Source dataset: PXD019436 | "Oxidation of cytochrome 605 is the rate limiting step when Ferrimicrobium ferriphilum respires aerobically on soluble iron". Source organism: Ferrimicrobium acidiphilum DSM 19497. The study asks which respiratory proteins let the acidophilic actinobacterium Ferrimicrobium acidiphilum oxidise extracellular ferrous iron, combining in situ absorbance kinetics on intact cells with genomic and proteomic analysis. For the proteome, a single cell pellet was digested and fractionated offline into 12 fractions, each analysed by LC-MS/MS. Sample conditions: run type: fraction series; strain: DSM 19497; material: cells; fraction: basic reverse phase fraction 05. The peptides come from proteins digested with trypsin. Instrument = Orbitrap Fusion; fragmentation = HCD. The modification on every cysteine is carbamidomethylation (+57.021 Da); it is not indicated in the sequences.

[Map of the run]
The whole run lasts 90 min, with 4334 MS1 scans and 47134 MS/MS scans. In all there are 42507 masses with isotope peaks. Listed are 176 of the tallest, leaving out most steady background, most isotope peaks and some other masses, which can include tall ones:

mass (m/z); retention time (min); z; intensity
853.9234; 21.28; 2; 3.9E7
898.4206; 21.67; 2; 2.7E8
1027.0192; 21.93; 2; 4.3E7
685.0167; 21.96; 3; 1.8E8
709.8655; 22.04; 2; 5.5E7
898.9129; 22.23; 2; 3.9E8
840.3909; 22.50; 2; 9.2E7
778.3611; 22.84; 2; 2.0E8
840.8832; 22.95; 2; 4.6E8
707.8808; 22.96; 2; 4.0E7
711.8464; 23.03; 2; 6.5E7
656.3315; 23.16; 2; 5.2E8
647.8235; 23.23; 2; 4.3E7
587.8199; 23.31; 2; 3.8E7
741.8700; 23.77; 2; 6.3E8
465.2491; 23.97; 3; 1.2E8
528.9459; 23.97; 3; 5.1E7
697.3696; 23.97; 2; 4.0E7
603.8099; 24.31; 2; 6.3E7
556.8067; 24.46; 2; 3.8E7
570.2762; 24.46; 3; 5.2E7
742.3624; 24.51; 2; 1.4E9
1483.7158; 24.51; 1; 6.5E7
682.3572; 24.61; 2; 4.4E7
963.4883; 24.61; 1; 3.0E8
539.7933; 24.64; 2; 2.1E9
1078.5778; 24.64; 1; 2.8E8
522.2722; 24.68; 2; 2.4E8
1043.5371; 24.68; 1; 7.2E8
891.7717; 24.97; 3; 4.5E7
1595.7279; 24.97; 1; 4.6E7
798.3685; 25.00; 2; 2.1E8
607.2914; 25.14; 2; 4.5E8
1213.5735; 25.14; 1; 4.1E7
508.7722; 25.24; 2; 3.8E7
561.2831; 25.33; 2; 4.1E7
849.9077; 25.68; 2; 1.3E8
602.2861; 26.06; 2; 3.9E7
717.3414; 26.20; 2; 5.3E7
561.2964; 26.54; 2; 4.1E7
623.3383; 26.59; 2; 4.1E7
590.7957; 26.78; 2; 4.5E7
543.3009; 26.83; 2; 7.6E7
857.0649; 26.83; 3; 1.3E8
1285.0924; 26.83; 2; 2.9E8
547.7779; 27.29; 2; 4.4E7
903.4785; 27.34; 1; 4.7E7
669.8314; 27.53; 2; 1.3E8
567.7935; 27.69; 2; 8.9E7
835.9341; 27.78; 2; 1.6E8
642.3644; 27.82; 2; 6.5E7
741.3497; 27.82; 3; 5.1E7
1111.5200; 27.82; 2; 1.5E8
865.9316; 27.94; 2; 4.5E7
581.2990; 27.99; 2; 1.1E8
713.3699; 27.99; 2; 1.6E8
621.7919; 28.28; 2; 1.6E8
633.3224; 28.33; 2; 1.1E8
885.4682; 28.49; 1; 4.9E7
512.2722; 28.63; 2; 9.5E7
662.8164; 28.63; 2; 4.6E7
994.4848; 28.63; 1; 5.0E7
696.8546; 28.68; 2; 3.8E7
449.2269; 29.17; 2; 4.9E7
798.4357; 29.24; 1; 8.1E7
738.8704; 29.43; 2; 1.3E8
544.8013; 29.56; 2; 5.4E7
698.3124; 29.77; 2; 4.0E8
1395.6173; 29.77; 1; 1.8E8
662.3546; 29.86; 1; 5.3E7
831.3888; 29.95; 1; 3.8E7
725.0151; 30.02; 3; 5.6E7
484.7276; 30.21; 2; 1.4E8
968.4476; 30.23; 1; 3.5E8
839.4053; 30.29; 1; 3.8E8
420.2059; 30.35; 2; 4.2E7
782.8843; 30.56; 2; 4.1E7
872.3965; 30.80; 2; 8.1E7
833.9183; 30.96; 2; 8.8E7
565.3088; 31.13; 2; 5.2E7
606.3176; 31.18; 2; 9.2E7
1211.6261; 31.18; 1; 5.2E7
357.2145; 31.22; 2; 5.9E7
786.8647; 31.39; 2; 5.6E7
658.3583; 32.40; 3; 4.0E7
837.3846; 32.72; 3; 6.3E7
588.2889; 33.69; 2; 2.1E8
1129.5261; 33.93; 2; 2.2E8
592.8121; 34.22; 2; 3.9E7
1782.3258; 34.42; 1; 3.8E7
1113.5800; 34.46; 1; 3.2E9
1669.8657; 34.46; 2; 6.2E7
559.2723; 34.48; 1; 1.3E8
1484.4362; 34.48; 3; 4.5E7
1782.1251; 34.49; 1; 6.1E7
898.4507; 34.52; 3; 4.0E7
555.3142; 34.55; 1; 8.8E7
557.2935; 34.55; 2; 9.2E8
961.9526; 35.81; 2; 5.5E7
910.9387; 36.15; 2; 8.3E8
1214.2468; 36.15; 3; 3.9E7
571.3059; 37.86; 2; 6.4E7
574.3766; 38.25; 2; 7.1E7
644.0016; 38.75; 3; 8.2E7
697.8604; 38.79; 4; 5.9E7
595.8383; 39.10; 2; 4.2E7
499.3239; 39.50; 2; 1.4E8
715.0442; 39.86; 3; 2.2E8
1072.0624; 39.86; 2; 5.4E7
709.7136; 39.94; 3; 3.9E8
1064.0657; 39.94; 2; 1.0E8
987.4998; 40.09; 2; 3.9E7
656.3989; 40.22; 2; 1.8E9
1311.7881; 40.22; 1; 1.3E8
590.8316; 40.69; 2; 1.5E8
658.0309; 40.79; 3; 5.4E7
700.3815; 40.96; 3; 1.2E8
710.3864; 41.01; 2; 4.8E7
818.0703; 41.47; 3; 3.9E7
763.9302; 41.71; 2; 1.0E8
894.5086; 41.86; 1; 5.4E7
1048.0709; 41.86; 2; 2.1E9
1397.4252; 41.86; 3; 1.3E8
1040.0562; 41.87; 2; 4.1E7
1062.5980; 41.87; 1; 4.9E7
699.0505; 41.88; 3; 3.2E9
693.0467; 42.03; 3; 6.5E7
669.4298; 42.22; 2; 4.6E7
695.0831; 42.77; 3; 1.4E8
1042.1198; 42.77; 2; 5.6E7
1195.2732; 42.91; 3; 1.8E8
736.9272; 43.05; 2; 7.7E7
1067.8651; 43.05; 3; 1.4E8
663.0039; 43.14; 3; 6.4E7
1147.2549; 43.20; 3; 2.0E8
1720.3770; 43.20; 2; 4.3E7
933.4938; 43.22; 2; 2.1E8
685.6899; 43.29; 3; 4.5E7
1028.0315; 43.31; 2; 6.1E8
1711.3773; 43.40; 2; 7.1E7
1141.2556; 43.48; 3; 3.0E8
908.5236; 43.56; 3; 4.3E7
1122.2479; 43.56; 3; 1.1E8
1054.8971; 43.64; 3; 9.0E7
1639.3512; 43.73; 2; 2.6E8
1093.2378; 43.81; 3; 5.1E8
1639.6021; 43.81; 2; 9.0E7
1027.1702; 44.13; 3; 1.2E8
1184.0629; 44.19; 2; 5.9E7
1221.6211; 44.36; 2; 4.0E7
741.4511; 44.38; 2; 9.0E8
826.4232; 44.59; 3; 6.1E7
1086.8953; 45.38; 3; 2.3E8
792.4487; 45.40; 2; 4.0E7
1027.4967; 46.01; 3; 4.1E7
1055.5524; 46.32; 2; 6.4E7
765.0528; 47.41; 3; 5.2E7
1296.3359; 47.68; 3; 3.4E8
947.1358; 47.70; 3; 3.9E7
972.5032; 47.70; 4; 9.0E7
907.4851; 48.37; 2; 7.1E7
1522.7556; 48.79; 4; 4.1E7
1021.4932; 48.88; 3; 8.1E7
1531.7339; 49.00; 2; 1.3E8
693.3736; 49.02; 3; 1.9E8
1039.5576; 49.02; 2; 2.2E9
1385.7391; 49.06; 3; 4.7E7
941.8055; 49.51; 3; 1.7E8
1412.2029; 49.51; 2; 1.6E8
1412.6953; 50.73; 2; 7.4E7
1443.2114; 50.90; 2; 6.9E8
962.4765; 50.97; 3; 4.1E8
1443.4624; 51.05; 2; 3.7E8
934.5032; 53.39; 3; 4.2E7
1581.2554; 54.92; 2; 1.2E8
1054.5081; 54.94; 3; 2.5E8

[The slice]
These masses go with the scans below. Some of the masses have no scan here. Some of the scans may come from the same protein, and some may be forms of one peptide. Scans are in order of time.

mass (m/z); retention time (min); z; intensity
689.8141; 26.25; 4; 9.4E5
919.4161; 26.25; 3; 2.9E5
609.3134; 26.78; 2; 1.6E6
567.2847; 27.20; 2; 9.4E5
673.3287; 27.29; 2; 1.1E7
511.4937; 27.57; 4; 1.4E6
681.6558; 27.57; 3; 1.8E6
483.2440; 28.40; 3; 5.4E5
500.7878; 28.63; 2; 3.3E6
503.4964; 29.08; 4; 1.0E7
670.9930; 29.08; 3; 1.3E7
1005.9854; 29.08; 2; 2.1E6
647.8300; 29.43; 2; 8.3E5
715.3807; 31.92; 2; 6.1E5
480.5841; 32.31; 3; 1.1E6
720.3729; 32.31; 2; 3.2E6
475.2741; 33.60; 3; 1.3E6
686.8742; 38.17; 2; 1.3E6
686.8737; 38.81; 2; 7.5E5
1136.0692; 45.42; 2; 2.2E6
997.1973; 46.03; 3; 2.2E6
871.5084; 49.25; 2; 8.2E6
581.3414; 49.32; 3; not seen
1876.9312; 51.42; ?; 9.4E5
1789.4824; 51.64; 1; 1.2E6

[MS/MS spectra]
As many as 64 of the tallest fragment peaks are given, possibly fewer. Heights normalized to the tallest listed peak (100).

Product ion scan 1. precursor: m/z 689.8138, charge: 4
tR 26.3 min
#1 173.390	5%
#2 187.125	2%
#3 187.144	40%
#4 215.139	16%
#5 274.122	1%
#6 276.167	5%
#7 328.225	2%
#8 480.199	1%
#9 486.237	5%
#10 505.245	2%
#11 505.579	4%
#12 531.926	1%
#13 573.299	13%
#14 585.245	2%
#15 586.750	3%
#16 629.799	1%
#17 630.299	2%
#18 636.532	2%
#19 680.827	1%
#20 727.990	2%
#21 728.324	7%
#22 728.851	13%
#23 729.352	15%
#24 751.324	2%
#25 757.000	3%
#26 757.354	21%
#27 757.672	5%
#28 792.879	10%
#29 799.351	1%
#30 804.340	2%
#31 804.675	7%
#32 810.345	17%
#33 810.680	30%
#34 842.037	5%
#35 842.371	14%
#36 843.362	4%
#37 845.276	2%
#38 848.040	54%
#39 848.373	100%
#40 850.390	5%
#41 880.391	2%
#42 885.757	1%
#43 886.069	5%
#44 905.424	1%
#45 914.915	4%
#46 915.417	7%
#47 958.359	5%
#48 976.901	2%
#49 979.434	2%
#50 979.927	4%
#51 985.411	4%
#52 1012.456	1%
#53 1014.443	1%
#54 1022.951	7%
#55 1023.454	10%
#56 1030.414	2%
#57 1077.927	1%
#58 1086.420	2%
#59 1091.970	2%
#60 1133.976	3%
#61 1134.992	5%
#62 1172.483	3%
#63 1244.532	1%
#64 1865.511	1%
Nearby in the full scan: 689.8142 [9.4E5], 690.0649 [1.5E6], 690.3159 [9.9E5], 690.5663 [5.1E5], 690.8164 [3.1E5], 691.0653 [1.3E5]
Identified fragments: 276.167 y2 | 573.299 y5 | 629.799 y10^2 | 728.851 y12^2 | 486.237 y12^3 | 757.354 y13^2 | 505.245 y13^3 | 792.879 y14^2 | 850.390 y15^2 | 914.915 y16^2 | 979.434 y17^2 | 1022.951 y18^2 | 727.990 y19^3 | 1134.992 y20^2 | 757.000 y20^3 | 810.345 y21^3 | 848.040 y22^3 | 215.139 b2 | 328.225 b3 | 1172.483 b10 | 586.750 b10^2 | 1014.443 y18-NH3^2 | 187.144 a2 | 274.122 int(IC) | 630.299 y10^2 isotope | 729.352 y12^2 isotope | 810.680 y21^3 isotope | 848.373 y22^3 isotope | 915.417 y16^2 isotope | 1023.454 y18^2 isotope
Proposed sequence: TLICSHSEEDAGPTNNWRDPAETR
Chance of being right: 99%
Source protein: Phosphoenolpyruvate carboxykinase [GTP] (pckG, A0A0D8FW99)

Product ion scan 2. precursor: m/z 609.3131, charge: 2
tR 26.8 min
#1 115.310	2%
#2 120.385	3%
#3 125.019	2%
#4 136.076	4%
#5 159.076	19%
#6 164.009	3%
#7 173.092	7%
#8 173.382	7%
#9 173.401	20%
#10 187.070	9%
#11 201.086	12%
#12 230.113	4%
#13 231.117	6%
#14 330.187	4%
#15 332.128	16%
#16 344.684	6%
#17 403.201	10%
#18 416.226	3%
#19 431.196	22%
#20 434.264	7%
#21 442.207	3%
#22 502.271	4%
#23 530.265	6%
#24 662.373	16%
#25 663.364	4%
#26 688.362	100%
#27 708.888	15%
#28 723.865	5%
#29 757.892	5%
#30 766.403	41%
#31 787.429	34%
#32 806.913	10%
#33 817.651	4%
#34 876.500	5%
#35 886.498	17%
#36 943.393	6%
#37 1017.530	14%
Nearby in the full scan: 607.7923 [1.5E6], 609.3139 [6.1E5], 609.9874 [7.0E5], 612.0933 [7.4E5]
Identified fragments: 688.362 y6 | 344.684 y6^2 | 787.429 y7 | 886.498 y8 | 1017.530 y9 | 201.086 b2 | 332.128 b3 | 431.196 b4 | 530.265 b5 | 173.092 a2 | 403.201 a4 | 502.271 a5 | 231.117 int(MV) | 330.187 int(MVV)
Proposed sequence: AEMVVPTSEVR
Chance of being right: 90%
Source protein: Antitoxin (FEAC_10760, A0A0D8FVJ7)

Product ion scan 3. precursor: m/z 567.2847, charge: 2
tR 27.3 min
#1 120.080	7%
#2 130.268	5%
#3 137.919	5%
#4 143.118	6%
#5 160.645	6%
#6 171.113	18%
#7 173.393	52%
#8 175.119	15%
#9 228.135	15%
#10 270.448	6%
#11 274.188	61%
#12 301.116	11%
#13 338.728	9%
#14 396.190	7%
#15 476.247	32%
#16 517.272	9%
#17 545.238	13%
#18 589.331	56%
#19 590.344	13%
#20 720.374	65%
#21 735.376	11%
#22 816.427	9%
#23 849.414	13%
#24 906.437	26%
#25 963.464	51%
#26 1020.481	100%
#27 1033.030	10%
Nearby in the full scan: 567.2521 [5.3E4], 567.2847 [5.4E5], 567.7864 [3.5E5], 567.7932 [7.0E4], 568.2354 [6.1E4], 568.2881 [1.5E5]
Identified fragments: 175.119 y1 | 274.188 y2 | 476.247 y4 | 589.331 y5 | 720.374 y6 | 849.414 y7 | 906.437 y8 | 963.464 y9 | 1020.481 y10 | 171.113 b2 | 228.135 b3 | 545.238 b6 | 396.190 b5-H2O | 143.118 a2 | 301.116 int(GGGE)
Proposed sequence: LGGGEMISDVR
Chance of being right: 99%
Source protein: Cysteine desulfurase (sufS, A0A0D8FY97)

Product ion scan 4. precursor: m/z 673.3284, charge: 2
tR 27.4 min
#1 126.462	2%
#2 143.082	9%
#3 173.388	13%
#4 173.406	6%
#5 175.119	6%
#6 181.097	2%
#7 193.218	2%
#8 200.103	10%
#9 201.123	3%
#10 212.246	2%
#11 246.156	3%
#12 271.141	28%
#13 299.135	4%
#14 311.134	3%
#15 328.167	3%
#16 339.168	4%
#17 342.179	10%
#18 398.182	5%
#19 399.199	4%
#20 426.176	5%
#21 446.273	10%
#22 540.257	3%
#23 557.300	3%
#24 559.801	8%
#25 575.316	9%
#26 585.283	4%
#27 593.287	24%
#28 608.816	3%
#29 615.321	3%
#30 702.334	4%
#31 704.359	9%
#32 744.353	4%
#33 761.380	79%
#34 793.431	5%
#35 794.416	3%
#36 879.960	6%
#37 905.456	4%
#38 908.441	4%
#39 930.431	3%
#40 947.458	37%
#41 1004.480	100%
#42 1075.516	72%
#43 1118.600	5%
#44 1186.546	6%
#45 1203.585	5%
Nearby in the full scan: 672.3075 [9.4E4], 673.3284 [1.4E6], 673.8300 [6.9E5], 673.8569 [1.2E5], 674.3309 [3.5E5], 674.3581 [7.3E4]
Identified fragments: 175.119 y1 | 246.156 y2 | 446.273 y4 | 575.316 y5 | 704.359 y6 | 761.380 y7 | 947.458 y8 | 1004.480 y9 | 1075.516 y10 | 1203.585 y11 | 143.082 b2 | 271.141 b3 | 342.179 b4 | 399.199 b5 | 585.283 b6 | 557.300 y5-H2O | 744.353 y7-NH3 | 930.431 y8-NH3 | 1186.546 y11-NH3 | 593.287 y11-H2O^2 | 200.103 int(AQ) | 201.123 int(SL)
Proposed sequence: AAQAGWGEESLAR
Chance of being right: 99%
Source protein: methylmalonate-semialdehyde dehydrogenase (CoA acylating) (bauC, A0A0D8FXH6)

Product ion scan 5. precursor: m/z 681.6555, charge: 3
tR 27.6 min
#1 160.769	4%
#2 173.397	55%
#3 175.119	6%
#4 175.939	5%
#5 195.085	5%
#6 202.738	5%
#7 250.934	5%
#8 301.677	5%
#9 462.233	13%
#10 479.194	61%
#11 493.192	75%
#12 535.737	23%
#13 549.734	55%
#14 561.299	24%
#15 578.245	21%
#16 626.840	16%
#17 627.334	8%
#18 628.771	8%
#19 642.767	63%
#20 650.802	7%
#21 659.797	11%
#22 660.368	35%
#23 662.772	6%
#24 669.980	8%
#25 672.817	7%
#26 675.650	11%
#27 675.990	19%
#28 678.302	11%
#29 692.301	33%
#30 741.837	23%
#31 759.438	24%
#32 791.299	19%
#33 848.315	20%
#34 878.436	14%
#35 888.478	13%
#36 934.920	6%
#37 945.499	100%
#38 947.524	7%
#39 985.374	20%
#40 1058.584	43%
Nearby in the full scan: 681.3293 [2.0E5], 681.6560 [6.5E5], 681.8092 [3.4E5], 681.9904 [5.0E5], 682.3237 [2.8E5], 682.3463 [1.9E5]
Identified fragments: 175.119 y1 | 462.233 y4 | 561.299 y5 | 660.368 y6 | 759.438 y7 | 888.478 y8 | 945.499 y9 | 1058.584 y10 | 626.840 y12^2 | 791.299 b6 | 848.315 b7 | 985.374 b8 | 493.192 b8^2 | 549.734 b9^2 | 578.245 b10^2 | 642.767 b11^2 | 692.301 b12^2 | 741.837 b13^2 | 934.920 b17^2 | 675.650 parent-H2O^3 | 675.990 parent-H2O^3 isotope
Proposed sequence: GW(+31.99)RDEDGHLGEVVVSAER
Chance of being right: 80%
Source protein: Hypoxanthine phosphoribosyltransferase (hpt, A0A0D8FUN1), if the peptide is right

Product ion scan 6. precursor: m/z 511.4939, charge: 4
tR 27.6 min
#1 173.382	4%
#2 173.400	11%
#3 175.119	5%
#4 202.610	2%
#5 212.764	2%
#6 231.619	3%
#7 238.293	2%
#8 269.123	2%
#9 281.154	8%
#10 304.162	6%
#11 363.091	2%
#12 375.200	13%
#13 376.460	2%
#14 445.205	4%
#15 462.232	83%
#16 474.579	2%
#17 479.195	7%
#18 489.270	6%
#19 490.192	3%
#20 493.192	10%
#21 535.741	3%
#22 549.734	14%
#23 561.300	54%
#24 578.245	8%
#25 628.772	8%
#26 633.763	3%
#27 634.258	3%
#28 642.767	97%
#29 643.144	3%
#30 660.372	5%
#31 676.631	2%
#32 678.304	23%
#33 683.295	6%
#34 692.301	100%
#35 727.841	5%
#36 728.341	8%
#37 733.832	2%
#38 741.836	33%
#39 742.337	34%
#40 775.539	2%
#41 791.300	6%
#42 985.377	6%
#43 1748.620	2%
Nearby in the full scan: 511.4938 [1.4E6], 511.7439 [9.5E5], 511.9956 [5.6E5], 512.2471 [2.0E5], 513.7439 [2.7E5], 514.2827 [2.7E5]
Identified fragments: 175.119 y1 | 304.162 y2 | 375.200 y3 | 462.232 y4 | 231.619 y4^2 | 561.300 y5 | 281.154 y5^2 | 660.372 y6 | 791.300 b6 | 985.377 b8 | 493.192 b8^2 | 549.734 b9^2 | 578.245 b10^2 | 642.767 b11^2 | 692.301 b12^2 | 741.836 b13^2 | 445.205 y4-NH3 | 633.763 b11-H2O^2 | 634.258 b11-NH3^2 | 683.295 b12-H2O^2 | 742.337 b13^2 isotope
Proposed sequence: GW(+31.99)RDEDGHLGEVVVSAER
Chance of being right: 80%
Source protein: Hypoxanthine phosphoribosyltransferase (hpt, A0A0D8FUN1), if the peptide is right

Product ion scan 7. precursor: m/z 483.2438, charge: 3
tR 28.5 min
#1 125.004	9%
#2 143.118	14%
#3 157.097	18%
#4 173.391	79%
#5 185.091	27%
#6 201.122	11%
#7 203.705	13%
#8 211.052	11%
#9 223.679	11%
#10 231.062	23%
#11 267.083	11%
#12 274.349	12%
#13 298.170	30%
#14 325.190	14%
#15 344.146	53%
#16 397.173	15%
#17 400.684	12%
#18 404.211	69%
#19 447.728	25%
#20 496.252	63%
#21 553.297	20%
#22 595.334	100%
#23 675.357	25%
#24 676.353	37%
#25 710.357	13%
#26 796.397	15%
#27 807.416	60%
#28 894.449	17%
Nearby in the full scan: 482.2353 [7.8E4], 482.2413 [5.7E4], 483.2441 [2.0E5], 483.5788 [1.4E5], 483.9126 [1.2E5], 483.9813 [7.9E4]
Identified fragments: 595.334 y5 | 298.170 y5^2 | 710.357 y6 | 807.416 y7 | 404.211 y7^2 | 894.449 y8 | 447.728 y8^2 | 496.252 y9^2 | 231.062 b2 | 344.146 b3 | 397.173 int(PSPD)
Proposed sequence: DDLLPSPDPVSHR
Chance of being right: 99%
Source protein: Triosephosphate isomerase (tpiA, A0A0D8FUA2)

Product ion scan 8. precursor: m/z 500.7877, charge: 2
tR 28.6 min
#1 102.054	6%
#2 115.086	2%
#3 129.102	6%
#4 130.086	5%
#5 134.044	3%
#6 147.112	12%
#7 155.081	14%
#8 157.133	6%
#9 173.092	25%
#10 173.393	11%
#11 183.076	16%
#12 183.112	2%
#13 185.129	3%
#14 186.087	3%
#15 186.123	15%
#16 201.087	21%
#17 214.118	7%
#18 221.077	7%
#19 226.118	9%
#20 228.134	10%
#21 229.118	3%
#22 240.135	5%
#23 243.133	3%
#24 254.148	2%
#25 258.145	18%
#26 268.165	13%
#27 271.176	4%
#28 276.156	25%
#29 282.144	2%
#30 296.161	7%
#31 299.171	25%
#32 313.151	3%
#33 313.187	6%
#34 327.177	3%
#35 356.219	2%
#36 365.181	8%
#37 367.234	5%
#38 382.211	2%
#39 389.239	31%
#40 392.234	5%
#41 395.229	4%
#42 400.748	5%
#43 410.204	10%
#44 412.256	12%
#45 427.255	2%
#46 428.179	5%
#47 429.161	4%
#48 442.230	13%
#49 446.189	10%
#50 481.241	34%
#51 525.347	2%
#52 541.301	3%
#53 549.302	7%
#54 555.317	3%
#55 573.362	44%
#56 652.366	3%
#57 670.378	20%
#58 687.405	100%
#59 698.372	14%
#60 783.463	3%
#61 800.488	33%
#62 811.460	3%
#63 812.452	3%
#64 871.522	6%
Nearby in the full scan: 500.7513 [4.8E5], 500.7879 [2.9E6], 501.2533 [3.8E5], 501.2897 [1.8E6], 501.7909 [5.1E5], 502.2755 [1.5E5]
Identified fragments: 147.112 y1 | 276.156 y2 | 389.239 y3 | 573.362 y5 | 687.405 y6 | 800.488 y7 | 400.748 y7^2 | 871.522 y8 | 201.087 b2 | 129.102 y1-H2O | 130.086 y1-NH3 | 258.145 y2-H2O | 670.378 y6-NH3 | 783.463 y7-NH3 | 392.234 y7-NH3^2 | 183.076 b2-H2O | 296.161 b3-H2O | 410.204 b4-H2O | 481.241 b5-H2O | 102.054 a1 | 173.092 a2 | 157.133 int(AI-CO) | 185.129 int(AI) | 186.087 int(NA) | 228.134 int(IN) | 243.133 int(IE) | 299.171 int(AIN) | 356.219 int(LIE) | 412.256 int(INAL) | 427.255 int(ALIE)
Proposed sequence: EAINALIEK
Chance of being right: 99%
Source protein: Putative enoyl-CoA hydratase echA8 (echA81, A0A0D8FXZ9)

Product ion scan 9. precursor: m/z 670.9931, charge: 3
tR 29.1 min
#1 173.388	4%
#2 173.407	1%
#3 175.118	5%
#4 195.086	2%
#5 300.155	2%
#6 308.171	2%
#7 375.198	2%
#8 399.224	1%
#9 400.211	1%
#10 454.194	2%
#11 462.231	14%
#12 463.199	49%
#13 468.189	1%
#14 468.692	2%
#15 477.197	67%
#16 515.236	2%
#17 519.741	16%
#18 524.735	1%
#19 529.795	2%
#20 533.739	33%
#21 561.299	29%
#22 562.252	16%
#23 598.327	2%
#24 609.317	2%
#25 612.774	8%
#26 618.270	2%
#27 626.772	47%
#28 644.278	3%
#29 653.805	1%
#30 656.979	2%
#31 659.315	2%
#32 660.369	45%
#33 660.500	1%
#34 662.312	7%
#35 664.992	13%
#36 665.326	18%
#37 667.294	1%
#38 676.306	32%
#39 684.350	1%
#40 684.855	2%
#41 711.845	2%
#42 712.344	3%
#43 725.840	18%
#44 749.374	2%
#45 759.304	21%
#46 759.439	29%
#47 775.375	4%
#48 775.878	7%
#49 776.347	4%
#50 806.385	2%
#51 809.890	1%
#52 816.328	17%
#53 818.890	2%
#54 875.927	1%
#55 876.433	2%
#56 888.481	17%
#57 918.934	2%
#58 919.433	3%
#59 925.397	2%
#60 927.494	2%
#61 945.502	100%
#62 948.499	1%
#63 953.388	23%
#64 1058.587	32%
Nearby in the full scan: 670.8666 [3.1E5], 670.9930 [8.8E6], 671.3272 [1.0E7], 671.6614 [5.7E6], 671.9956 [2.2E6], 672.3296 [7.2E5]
Identified fragments: 175.118 y1 | 375.198 y3 | 462.231 y4 | 561.299 y5 | 660.369 y6 | 759.439 y7 | 888.481 y8 | 945.502 y9 | 1058.587 y10 | 529.795 y10^2 | 598.327 y11^2 | 684.350 y13^2 | 806.385 y15^2 | 400.211 b3 | 515.236 b4 | 644.278 b5 | 759.304 b6 | 816.328 b7 | 953.388 b8 | 477.197 b8^2 | 533.739 b9^2 | 562.252 b10^2 | 626.772 b11^2 | 676.306 b12^2 | 725.840 b13^2 | 775.375 b14^2 | 818.890 b15^2 | 918.934 b17^2 | 927.494 y9-H2O | 875.927 y16-NH3^2 | 468.189 b8-H2O^2 | 524.735 b9-H2O^2 | 667.294 b12-H2O^2 | 809.890 b15-H2O^2 | 925.397 a8 | 664.992 parent-H2O^3 | 195.086 int(GH) | 300.155 int(LGE) | 308.171 int(GHL) | 399.224 int(LGEV) | 468.692 b8-H2O^2 isotope | 665.326 parent-H2O^3 isotope | 684.855 y13^2 isotope | 775.878 b14^2 isotope | 876.433 y16-NH3^2 isotope | 919.433 b17^2 isotope
Proposed sequence: GWRDEDGHLGEVVVSAER
Chance of being right: 99%
Source protein: Hypoxanthine phosphoribosyltransferase (hpt, A0A0D8FUN1)

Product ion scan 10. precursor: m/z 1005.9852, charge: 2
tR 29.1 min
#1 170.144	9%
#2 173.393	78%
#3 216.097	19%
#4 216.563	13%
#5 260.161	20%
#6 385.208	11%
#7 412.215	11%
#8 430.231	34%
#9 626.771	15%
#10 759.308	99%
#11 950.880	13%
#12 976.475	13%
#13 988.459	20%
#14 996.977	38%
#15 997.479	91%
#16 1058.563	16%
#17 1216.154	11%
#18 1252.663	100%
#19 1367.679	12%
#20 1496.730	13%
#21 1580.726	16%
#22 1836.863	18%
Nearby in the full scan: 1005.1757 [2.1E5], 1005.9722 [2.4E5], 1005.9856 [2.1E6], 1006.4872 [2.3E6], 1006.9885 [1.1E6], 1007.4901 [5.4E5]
Same neutral mass as scan 9, at another charge and at about the same time. Shared peaks include scan 9's b6, b11^2 and y10.
Identified fragments: 1058.563 y10 | 1252.663 y12 | 1367.679 y13 | 1496.730 y14 | 759.308 b6 | 626.771 b11^2 | 1836.863 b17 | 996.977 parent-H2O^2 | 997.479 parent-NH3^2 | 385.208 int(GEVV)
Proposed sequence: GWRDEDGHLGEVVVSAER
Chance of being right: 90%
Source protein: Hypoxanthine phosphoribosyltransferase (hpt, A0A0D8FUN1)

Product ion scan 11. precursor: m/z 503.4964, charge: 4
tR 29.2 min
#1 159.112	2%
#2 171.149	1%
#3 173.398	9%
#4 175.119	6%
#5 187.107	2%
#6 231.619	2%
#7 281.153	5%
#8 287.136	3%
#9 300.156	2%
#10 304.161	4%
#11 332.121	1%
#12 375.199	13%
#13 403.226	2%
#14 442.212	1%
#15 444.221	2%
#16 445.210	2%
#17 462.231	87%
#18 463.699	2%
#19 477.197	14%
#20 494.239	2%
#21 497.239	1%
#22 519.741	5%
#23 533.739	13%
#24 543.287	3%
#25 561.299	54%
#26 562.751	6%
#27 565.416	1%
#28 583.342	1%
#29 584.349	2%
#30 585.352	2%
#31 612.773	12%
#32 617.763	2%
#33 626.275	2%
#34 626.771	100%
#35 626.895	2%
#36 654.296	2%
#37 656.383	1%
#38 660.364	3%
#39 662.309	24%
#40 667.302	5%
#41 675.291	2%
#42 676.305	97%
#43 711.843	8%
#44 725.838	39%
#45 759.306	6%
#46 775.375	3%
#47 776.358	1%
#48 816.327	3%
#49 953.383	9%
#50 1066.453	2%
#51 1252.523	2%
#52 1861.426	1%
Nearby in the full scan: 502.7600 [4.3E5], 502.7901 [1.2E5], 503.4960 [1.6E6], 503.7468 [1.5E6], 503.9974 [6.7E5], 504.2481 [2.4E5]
The same neutral mass as scan 9, at another charge and at about the same time. The peaks in common include that scan's b12^2, b13^2, b14^2, y1, y3, y4, y5 and y6.
Identified fragments: 175.119 y1 | 304.161 y2 | 375.199 y3 | 462.231 y4 | 231.619 y4^2 | 561.299 y5 | 281.153 y5^2 | 660.364 y6 | 759.306 b6 | 816.327 b7 | 953.383 b8 | 477.197 b8^2 | 533.739 b9^2 | 626.771 b11^2 | 676.305 b12^2 | 725.838 b13^2 | 775.375 b14^2 | 287.136 y2-NH3 | 444.221 y4-H2O | 543.287 y5-H2O | 617.763 b11-H2O^2 | 667.302 b12-H2O^2 | 159.112 int(VS-CO) | 187.107 int(VS) | 300.156 int(LGE)
Proposed sequence: GWRDEDGHLGEVVVSAER
Chance of being right: 99%
Source protein: Hypoxanthine phosphoribosyltransferase (hpt, A0A0D8FUN1)

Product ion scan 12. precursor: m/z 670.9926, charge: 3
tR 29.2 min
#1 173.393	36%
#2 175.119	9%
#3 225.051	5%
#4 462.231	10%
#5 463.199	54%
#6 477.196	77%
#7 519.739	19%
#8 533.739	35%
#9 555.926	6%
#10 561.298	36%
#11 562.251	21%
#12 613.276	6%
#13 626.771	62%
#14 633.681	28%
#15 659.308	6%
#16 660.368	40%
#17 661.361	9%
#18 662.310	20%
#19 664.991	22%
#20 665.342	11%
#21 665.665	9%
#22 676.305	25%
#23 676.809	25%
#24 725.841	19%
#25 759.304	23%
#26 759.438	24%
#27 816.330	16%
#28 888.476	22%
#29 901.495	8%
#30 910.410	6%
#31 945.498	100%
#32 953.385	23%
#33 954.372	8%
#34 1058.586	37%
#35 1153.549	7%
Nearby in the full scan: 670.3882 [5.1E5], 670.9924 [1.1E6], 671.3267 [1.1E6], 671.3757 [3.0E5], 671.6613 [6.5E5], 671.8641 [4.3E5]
Same neutral mass as scan 10, in a different charge state and at about the same time. The peaks in common include that scan's b6, b11^2 and y10.
Identified fragments: 175.119 y1 | 462.231 y4 | 561.298 y5 | 660.368 y6 | 759.438 y7 | 888.476 y8 | 945.498 y9 | 1058.586 y10 | 759.304 b6 | 816.330 b7 | 953.385 b8 | 477.196 b8^2 | 533.739 b9^2 | 562.251 b10^2 | 626.771 b11^2 | 676.305 b12^2 | 725.841 b13^2 | 910.410 b17-NH3^2 | 664.991 parent-H2O^3 | 676.809 b12^2 isotope
Proposed sequence: GWRDEDGHLGEVVVSAER
Chance of being right: 99%
Source protein: Hypoxanthine phosphoribosyltransferase (hpt, A0A0D8FUN1)

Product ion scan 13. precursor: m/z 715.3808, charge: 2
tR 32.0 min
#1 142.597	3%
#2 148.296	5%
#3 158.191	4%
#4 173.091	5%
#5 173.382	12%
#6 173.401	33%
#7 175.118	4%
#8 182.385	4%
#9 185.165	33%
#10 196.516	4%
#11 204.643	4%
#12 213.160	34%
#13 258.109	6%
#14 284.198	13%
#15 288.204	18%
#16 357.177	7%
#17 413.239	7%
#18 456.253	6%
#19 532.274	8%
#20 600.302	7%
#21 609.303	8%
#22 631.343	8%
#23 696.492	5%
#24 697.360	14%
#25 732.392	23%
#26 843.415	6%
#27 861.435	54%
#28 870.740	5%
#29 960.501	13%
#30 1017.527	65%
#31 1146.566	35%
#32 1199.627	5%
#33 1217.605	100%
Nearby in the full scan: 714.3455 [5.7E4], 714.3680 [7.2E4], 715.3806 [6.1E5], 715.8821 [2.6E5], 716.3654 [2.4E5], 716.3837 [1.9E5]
Identified fragments: 175.118 y1 | 288.204 y2 | 532.274 y4 | 631.343 y5 | 732.392 y6 | 861.435 y7 | 960.501 y8 | 1017.527 y9 | 1146.566 y10 | 1217.605 y11 | 609.303 y11^2 | 213.160 b2 | 284.198 b3 | 413.239 b4 | 600.302 y11-H2O^2 | 185.165 a2 | 258.109 int(AEG) | 357.177 int(VAEG)
Proposed sequence: IVAEGVETVEDLR
Chance of being right: 99%
Source protein: Cyclic di-GMP phosphodiesterase Gmr (gmr3, A0A0D8FV49)

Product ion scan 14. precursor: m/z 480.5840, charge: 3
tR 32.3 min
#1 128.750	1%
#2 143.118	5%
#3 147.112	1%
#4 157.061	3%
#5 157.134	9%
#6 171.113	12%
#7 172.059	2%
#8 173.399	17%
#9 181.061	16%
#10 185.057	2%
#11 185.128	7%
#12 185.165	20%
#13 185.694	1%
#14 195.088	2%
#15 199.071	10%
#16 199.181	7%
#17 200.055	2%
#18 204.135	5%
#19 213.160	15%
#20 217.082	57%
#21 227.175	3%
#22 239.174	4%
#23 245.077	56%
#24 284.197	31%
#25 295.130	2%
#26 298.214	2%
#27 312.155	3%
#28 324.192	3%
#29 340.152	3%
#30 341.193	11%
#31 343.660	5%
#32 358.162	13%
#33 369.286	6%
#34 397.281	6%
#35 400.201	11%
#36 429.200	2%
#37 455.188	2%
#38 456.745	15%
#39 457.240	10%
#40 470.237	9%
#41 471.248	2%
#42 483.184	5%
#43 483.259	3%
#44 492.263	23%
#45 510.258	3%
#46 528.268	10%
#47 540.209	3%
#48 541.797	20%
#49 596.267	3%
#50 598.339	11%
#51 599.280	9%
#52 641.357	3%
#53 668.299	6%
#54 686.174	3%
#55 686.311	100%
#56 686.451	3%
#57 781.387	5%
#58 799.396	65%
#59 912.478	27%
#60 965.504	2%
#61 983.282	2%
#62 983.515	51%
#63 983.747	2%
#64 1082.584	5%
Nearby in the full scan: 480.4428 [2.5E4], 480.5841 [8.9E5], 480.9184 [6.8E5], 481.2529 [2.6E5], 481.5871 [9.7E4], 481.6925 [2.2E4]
Identified fragments: 147.112 y1 | 204.135 y2 | 341.193 y3 | 470.237 y4 | 599.280 y5 | 686.311 y6 | 343.660 y6^2 | 799.396 y7 | 400.201 y7^2 | 912.478 y8 | 456.745 y8^2 | 983.515 y9 | 492.263 y9^2 | 1082.584 y10 | 541.797 y10^2 | 598.339 y11^2 | 245.077 b2 | 358.162 b3 | 528.268 b5 | 641.357 b6 | 668.299 y6-H2O | 781.387 y7-H2O | 965.504 y9-H2O | 483.259 y9-H2O^2 | 340.152 b3-H2O | 510.258 b5-H2O | 217.082 a2 | 143.118 int(VA-CO) | 157.134 int(AL-CO) | 171.113 int(VA) | 185.128 int(AL) | 185.165 int(IV-CO) | 195.088 int(HG) | 199.181 int(LI-CO) | 213.160 int(IV) | 227.175 int(LI) | 284.197 int(IVA) | 298.214 int(ALI) | 397.281 int(IVAL) | 483.184 int(SEEH)
Proposed sequence: DEIVALISEEHGK
Chance of being right: 99%
Source protein: methylmalonate-semialdehyde dehydrogenase (CoA acylating) (bauC, A0A0D8FXH6)

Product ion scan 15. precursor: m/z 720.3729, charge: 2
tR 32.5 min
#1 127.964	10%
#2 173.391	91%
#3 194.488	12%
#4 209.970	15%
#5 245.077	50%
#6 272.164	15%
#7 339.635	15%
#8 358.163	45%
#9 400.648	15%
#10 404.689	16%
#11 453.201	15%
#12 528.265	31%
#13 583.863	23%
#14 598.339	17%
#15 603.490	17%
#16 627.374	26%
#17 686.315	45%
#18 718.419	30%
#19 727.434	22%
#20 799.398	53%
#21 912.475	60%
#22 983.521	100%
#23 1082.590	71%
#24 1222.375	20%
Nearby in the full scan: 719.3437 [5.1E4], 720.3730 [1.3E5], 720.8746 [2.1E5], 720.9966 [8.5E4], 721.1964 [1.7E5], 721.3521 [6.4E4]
The same neutral mass as scan 14, in a different charge state and at about the same time. The peaks in common include scan 14's b3, b5, y6, y7, y8, y9, y10 and y11^2.
Identified fragments: 686.315 y6 | 799.398 y7 | 912.475 y8 | 983.521 y9 | 1082.590 y10 | 598.339 y11^2 | 245.077 b2 | 358.163 b3 | 528.265 b5
Proposed sequence: DEIVALISEEHGK
Chance of being right: 99%
Source protein: methylmalonate-semialdehyde dehydrogenase (CoA acylating) (bauC, A0A0D8FXH6)

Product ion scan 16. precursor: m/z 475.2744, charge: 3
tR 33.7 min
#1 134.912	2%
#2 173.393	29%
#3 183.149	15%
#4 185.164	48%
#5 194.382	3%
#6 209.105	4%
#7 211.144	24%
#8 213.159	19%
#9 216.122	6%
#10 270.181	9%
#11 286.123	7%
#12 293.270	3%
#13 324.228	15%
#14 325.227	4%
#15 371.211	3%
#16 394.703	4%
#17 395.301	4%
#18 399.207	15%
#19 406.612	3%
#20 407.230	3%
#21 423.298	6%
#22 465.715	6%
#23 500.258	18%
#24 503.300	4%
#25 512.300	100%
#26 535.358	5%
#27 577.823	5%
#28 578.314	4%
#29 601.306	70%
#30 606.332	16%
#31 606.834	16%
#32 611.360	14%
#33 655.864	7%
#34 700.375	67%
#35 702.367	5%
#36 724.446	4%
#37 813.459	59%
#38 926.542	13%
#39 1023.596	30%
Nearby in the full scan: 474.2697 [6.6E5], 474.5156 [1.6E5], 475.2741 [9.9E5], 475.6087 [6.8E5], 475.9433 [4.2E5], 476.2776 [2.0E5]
Identified fragments: 399.207 y3 | 500.258 y4 | 601.306 y5 | 700.375 y6 | 813.459 y7 | 407.230 y7^2 | 926.542 y8 | 1023.596 y9 | 512.300 y9^2 | 577.823 y10^2 | 606.332 y11^2 | 655.864 y12^2 | 213.159 b2 | 270.181 b3 | 611.360 b6 | 724.446 b7 | 503.300 y9-H2O^2 | 185.164 a2 | 183.149 int(PL-CO) | 211.144 int(PL) | 286.123 int(GMP) | 324.228 int(PLL) | 423.298 int(PLLV) | 606.834 y11^2 isotope
Proposed sequence: IVGMPLLVTTSHR
Chance of being right: 99%
Source protein: SEC-C motif protein (FEAC_18260, A0A0D8FU32)

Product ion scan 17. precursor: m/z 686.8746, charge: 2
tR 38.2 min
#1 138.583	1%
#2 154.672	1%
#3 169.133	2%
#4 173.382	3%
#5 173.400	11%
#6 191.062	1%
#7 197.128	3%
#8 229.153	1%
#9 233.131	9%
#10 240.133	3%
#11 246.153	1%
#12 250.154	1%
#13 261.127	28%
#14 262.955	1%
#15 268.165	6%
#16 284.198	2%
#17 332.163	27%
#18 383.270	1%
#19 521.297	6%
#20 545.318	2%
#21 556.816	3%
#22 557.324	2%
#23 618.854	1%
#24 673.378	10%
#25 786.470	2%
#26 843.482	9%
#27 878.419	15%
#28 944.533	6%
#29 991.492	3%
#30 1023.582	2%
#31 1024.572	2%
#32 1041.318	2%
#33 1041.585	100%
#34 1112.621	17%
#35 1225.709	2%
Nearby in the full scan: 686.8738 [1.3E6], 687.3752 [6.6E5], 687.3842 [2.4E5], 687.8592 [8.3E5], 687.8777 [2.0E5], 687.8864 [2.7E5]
Identified fragments: 246.153 y2 | 545.318 y4 | 673.378 y6 | 786.470 y7 | 843.482 y8 | 944.533 y9 | 1041.585 y10 | 521.297 y10^2 | 1112.621 y11 | 556.816 y11^2 | 1225.709 y12 | 261.127 b2 | 332.163 b3 | 1023.582 y10-H2O | 197.128 b2-CH4SO | 268.165 b3-CH4SO | 233.131 a2
Proposed sequence: M(+15.99)LAPTGIGALWAR
Chance of being right: 99%
Source protein: Cysteine desulfurase (sufS, A0A0D8FY97)

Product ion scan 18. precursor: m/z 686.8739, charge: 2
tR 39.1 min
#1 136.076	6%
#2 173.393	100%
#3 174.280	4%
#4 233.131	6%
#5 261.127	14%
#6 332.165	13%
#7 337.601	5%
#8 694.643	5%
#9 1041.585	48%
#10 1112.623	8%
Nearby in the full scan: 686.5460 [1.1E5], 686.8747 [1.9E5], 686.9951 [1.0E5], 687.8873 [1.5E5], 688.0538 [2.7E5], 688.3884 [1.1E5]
The same precursor as scan 17. Shared peaks include that scan's b2, b3, y10 and y11.
Identified fragments: 1041.585 y10 | 1112.623 y11 | 261.127 b2 | 332.165 b3 | 233.131 a2
Proposed sequence: M(+15.99)LAPTGIGALWAR
Chance of being right: 60%
Source protein: Cysteine desulfurase (sufS, A0A0D8FY97), if the peptide is right

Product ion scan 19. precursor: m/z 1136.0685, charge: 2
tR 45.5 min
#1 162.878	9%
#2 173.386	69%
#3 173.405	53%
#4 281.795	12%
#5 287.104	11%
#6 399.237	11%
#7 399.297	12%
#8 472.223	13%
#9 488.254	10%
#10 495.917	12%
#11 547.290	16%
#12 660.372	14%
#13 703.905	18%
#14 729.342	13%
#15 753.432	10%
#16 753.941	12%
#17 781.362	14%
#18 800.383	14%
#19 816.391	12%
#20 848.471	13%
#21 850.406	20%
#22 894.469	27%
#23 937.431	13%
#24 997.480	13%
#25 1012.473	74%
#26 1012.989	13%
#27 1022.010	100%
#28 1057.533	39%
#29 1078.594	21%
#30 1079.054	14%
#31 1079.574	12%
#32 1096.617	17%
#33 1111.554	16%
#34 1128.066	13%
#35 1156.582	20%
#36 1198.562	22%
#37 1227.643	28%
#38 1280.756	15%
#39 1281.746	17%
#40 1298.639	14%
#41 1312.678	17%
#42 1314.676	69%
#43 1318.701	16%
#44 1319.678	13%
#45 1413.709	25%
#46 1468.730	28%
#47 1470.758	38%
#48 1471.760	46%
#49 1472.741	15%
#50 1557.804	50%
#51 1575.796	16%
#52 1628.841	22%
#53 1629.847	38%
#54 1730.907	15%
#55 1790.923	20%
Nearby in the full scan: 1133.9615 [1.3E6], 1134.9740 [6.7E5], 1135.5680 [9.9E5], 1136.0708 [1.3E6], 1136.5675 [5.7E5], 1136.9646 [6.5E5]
Identified fragments: none made
Proposed sequence: none found

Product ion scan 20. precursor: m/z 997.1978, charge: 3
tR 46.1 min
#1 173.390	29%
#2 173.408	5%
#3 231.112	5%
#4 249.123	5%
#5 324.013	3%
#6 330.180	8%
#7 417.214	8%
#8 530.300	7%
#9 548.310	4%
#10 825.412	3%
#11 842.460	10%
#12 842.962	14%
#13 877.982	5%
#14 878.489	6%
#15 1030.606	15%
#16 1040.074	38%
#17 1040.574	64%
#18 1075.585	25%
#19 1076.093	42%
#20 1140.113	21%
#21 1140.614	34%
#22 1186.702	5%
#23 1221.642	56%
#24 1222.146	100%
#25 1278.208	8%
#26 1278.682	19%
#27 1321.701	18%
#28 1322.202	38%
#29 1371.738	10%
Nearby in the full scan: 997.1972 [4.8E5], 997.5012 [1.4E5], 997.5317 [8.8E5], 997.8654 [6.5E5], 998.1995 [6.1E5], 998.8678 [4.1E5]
Identified fragments: 1030.606 y10 | 1186.702 y12 | 842.460 y16^2 | 877.982 y17^2 | 1040.074 y20^2 | 1075.585 y21^2 | 1140.113 y22^2 | 1221.642 y23^2 | 1321.701 y25^2 | 249.123 b2 | 548.310 b5 | 231.112 b2-H2O | 330.180 b3-H2O | 417.214 b4-H2O | 530.300 b5-H2O | 842.962 y16^2 isotope | 878.489 y17^2 isotope | 1040.574 y20^2 isotope | 1076.093 y21^2 isotope | 1140.614 y22^2 isotope | 1222.146 y23^2 isotope | 1322.202 y25^2 isotope
Proposed sequence: FTVSIYEAPNLAPERDGVPISAILFGGR
Chance of being right: 90%
Source protein: Phosphoenolpyruvate carboxykinase [GTP] (pckG, A0A0D8FW99)

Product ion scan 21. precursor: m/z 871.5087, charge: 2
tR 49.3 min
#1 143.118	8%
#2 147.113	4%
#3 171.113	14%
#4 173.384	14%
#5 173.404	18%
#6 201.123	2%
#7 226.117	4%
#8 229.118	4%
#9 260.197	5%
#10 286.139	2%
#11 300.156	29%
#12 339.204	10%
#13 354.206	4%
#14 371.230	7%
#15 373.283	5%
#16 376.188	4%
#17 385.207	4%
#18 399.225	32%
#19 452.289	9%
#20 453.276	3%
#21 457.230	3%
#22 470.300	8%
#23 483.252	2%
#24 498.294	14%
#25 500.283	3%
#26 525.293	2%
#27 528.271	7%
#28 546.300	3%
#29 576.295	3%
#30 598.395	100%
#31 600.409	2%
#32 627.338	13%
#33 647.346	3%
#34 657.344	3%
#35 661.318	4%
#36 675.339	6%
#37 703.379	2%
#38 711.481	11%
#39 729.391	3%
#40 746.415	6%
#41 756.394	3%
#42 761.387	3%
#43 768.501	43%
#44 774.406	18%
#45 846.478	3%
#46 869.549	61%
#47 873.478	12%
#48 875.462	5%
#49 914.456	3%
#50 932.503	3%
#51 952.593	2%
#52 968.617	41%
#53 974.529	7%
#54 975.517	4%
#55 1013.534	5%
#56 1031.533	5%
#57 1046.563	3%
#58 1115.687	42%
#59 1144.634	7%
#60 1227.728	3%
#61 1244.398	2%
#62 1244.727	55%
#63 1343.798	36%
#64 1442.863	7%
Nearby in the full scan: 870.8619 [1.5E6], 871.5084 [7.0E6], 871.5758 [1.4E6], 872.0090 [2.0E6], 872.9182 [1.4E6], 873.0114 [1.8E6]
Identified fragments: 147.113 y1 | 260.197 y2 | 373.283 y3 | 598.395 y5 | 711.481 y6 | 768.501 y7 | 869.549 y8 | 968.617 y9 | 1115.687 y10 | 1244.727 y11 | 1343.798 y12 | 1442.863 y13 | 171.113 b2 | 300.156 b3 | 399.225 b4 | 498.294 b5 | 627.338 b6 | 774.406 b7 | 873.478 b8 | 974.529 b9 | 1031.533 b10 | 1144.634 b11 | 756.394 b7-H2O | 1013.534 b10-H2O | 143.118 a2 | 371.230 a4 | 470.300 a5 | 746.415 a7 | 201.123 int(VT) | 229.118 int(EV) | 339.204 int(IPQ) | 376.188 int(VEF) | 452.289 int(IPQL) | 457.230 int(EVVE)
Proposed sequence: GIEVVEFVTGIPQLLK
Chance of being right: 99%
Source protein: methylmalonate-semialdehyde dehydrogenase (CoA acylating) (bauC, A0A0D8FXH6)

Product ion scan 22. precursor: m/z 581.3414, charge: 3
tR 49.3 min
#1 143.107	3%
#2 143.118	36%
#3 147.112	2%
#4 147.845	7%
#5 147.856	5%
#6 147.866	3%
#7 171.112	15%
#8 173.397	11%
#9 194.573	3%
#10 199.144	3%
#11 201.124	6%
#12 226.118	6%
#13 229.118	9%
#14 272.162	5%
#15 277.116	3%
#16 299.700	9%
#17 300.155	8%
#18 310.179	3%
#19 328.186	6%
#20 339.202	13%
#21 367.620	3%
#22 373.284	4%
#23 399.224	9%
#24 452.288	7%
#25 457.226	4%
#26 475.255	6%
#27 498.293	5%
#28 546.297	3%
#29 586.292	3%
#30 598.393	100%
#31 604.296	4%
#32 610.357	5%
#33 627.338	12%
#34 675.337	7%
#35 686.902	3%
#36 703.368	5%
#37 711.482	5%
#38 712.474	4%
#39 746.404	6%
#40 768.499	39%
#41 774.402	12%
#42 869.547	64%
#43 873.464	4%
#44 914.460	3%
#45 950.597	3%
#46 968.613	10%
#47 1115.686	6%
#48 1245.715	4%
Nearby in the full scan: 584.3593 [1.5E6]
Same neutral mass as scan 21, at another charge and at about the same time. The peaks in common include that scan's y1, y3, y5, y6, y7, y8, y9 and y10.
Identified fragments: 147.112 y1 | 373.284 y3 | 598.393 y5 | 299.700 y5^2 | 711.482 y6 | 768.499 y7 | 869.547 y8 | 968.613 y9 | 1115.686 y10 | 171.112 b2 | 300.155 b3 | 399.224 b4 | 498.293 b5 | 627.338 b6 | 774.402 b7 | 873.464 b8 | 950.597 y9-H2O | 143.118 a2 | 272.162 a3 | 746.404 a7 | 199.144 int(VV) | 201.124 int(VT) | 226.118 int(PQ) | 229.118 int(EV) | 277.116 int(EF) | 310.179 int(EVV-H2O) | 328.186 int(EVV) | 339.202 int(IPQ) | 452.288 int(IPQL) | 457.226 int(EVVE) | 475.255 int(VVEF)
Proposed sequence: GIEVVEFVTGIPQLLK
Chance of being right: 99%
Source protein: methylmalonate-semialdehyde dehydrogenase (CoA acylating) (bauC, A0A0D8FXH6)

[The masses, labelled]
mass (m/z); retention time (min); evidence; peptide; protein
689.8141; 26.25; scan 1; TLICSHSEEDAGPTNNWRDPAETR; pckG
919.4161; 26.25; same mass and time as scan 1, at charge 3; TLICSHSEEDAGPTNNWRDPAETR; pckG
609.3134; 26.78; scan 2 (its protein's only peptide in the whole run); AEMVVPTSEVR; Antitoxin (A0A0D8FVJ7) (rests on one peptide)
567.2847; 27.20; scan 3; LGGGEMISDVR; sufS
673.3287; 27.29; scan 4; AAQAGWGEESLAR; bauC
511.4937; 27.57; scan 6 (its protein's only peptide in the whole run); GW(+31.99)RDEDGHLGEVVVSAER (uncertain); hpt, if the peptide is right (rests on one peptide)
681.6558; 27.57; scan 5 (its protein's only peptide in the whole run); GW(+31.99)RDEDGHLGEVVVSAER (uncertain); hpt, if the peptide is right (rests on one peptide)
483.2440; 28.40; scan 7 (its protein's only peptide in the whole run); DDLLPSPDPVSHR; tpiA (rests on one peptide)
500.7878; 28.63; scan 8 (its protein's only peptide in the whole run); EAINALIEK; echA81 (rests on one peptide)
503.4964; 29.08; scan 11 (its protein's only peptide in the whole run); GWRDEDGHLGEVVVSAER; hpt (rests on one peptide)
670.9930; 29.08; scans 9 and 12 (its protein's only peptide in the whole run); GWRDEDGHLGEVVVSAER; hpt (rests on one peptide)
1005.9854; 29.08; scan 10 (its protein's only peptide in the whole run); GWRDEDGHLGEVVVSAER; hpt (rests on one peptide)
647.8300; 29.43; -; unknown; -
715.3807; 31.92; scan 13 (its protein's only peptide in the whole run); IVAEGVETVEDLR; gmr3 (rests on one peptide)
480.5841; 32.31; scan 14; DEIVALISEEHGK; bauC
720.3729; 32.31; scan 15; DEIVALISEEHGK; bauC
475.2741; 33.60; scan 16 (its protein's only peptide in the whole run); IVGMPLLVTTSHR; SEC-C motif protein (A0A0D8FU32) (rests on one peptide)
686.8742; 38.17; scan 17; M(+15.99)LAPTGIGALWAR; sufS
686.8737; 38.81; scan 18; M(+15.99)LAPTGIGALWAR (uncertain); sufS, if the peptide is right
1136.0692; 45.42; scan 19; unknown; -
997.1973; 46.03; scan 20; FTVSIYEAPNLAPERDGVPISAILFGGR; pckG
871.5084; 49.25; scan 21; GIEVVEFVTGIPQLLK; bauC
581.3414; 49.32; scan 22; GIEVVEFVTGIPQLLK; bauC
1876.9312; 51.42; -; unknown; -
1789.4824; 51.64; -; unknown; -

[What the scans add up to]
- Scans 1 and 20: 2 peptides of Phosphoenolpyruvate carboxykinase [GTP] (pckG, A0A0D8FW99). These scans cover residues 75-98 and 376-403 of its 591 residues.
- Scans 3 and 17: 2 peptides of Cysteine desulfurase (sufS, A0A0D8FY97). These scans cover residues 232-244 and 255-265 of its 416 residues. Scan 18 may belong here too.
- Scans 4, 14, 15, 21 and 22: 3 peptides of methylmalonate-semialdehyde dehydrogenase (CoA acylating) (bauC, A0A0D8FXH6). These scans cover residues 53-65, 82-94 and 106-121 of its 497 residues.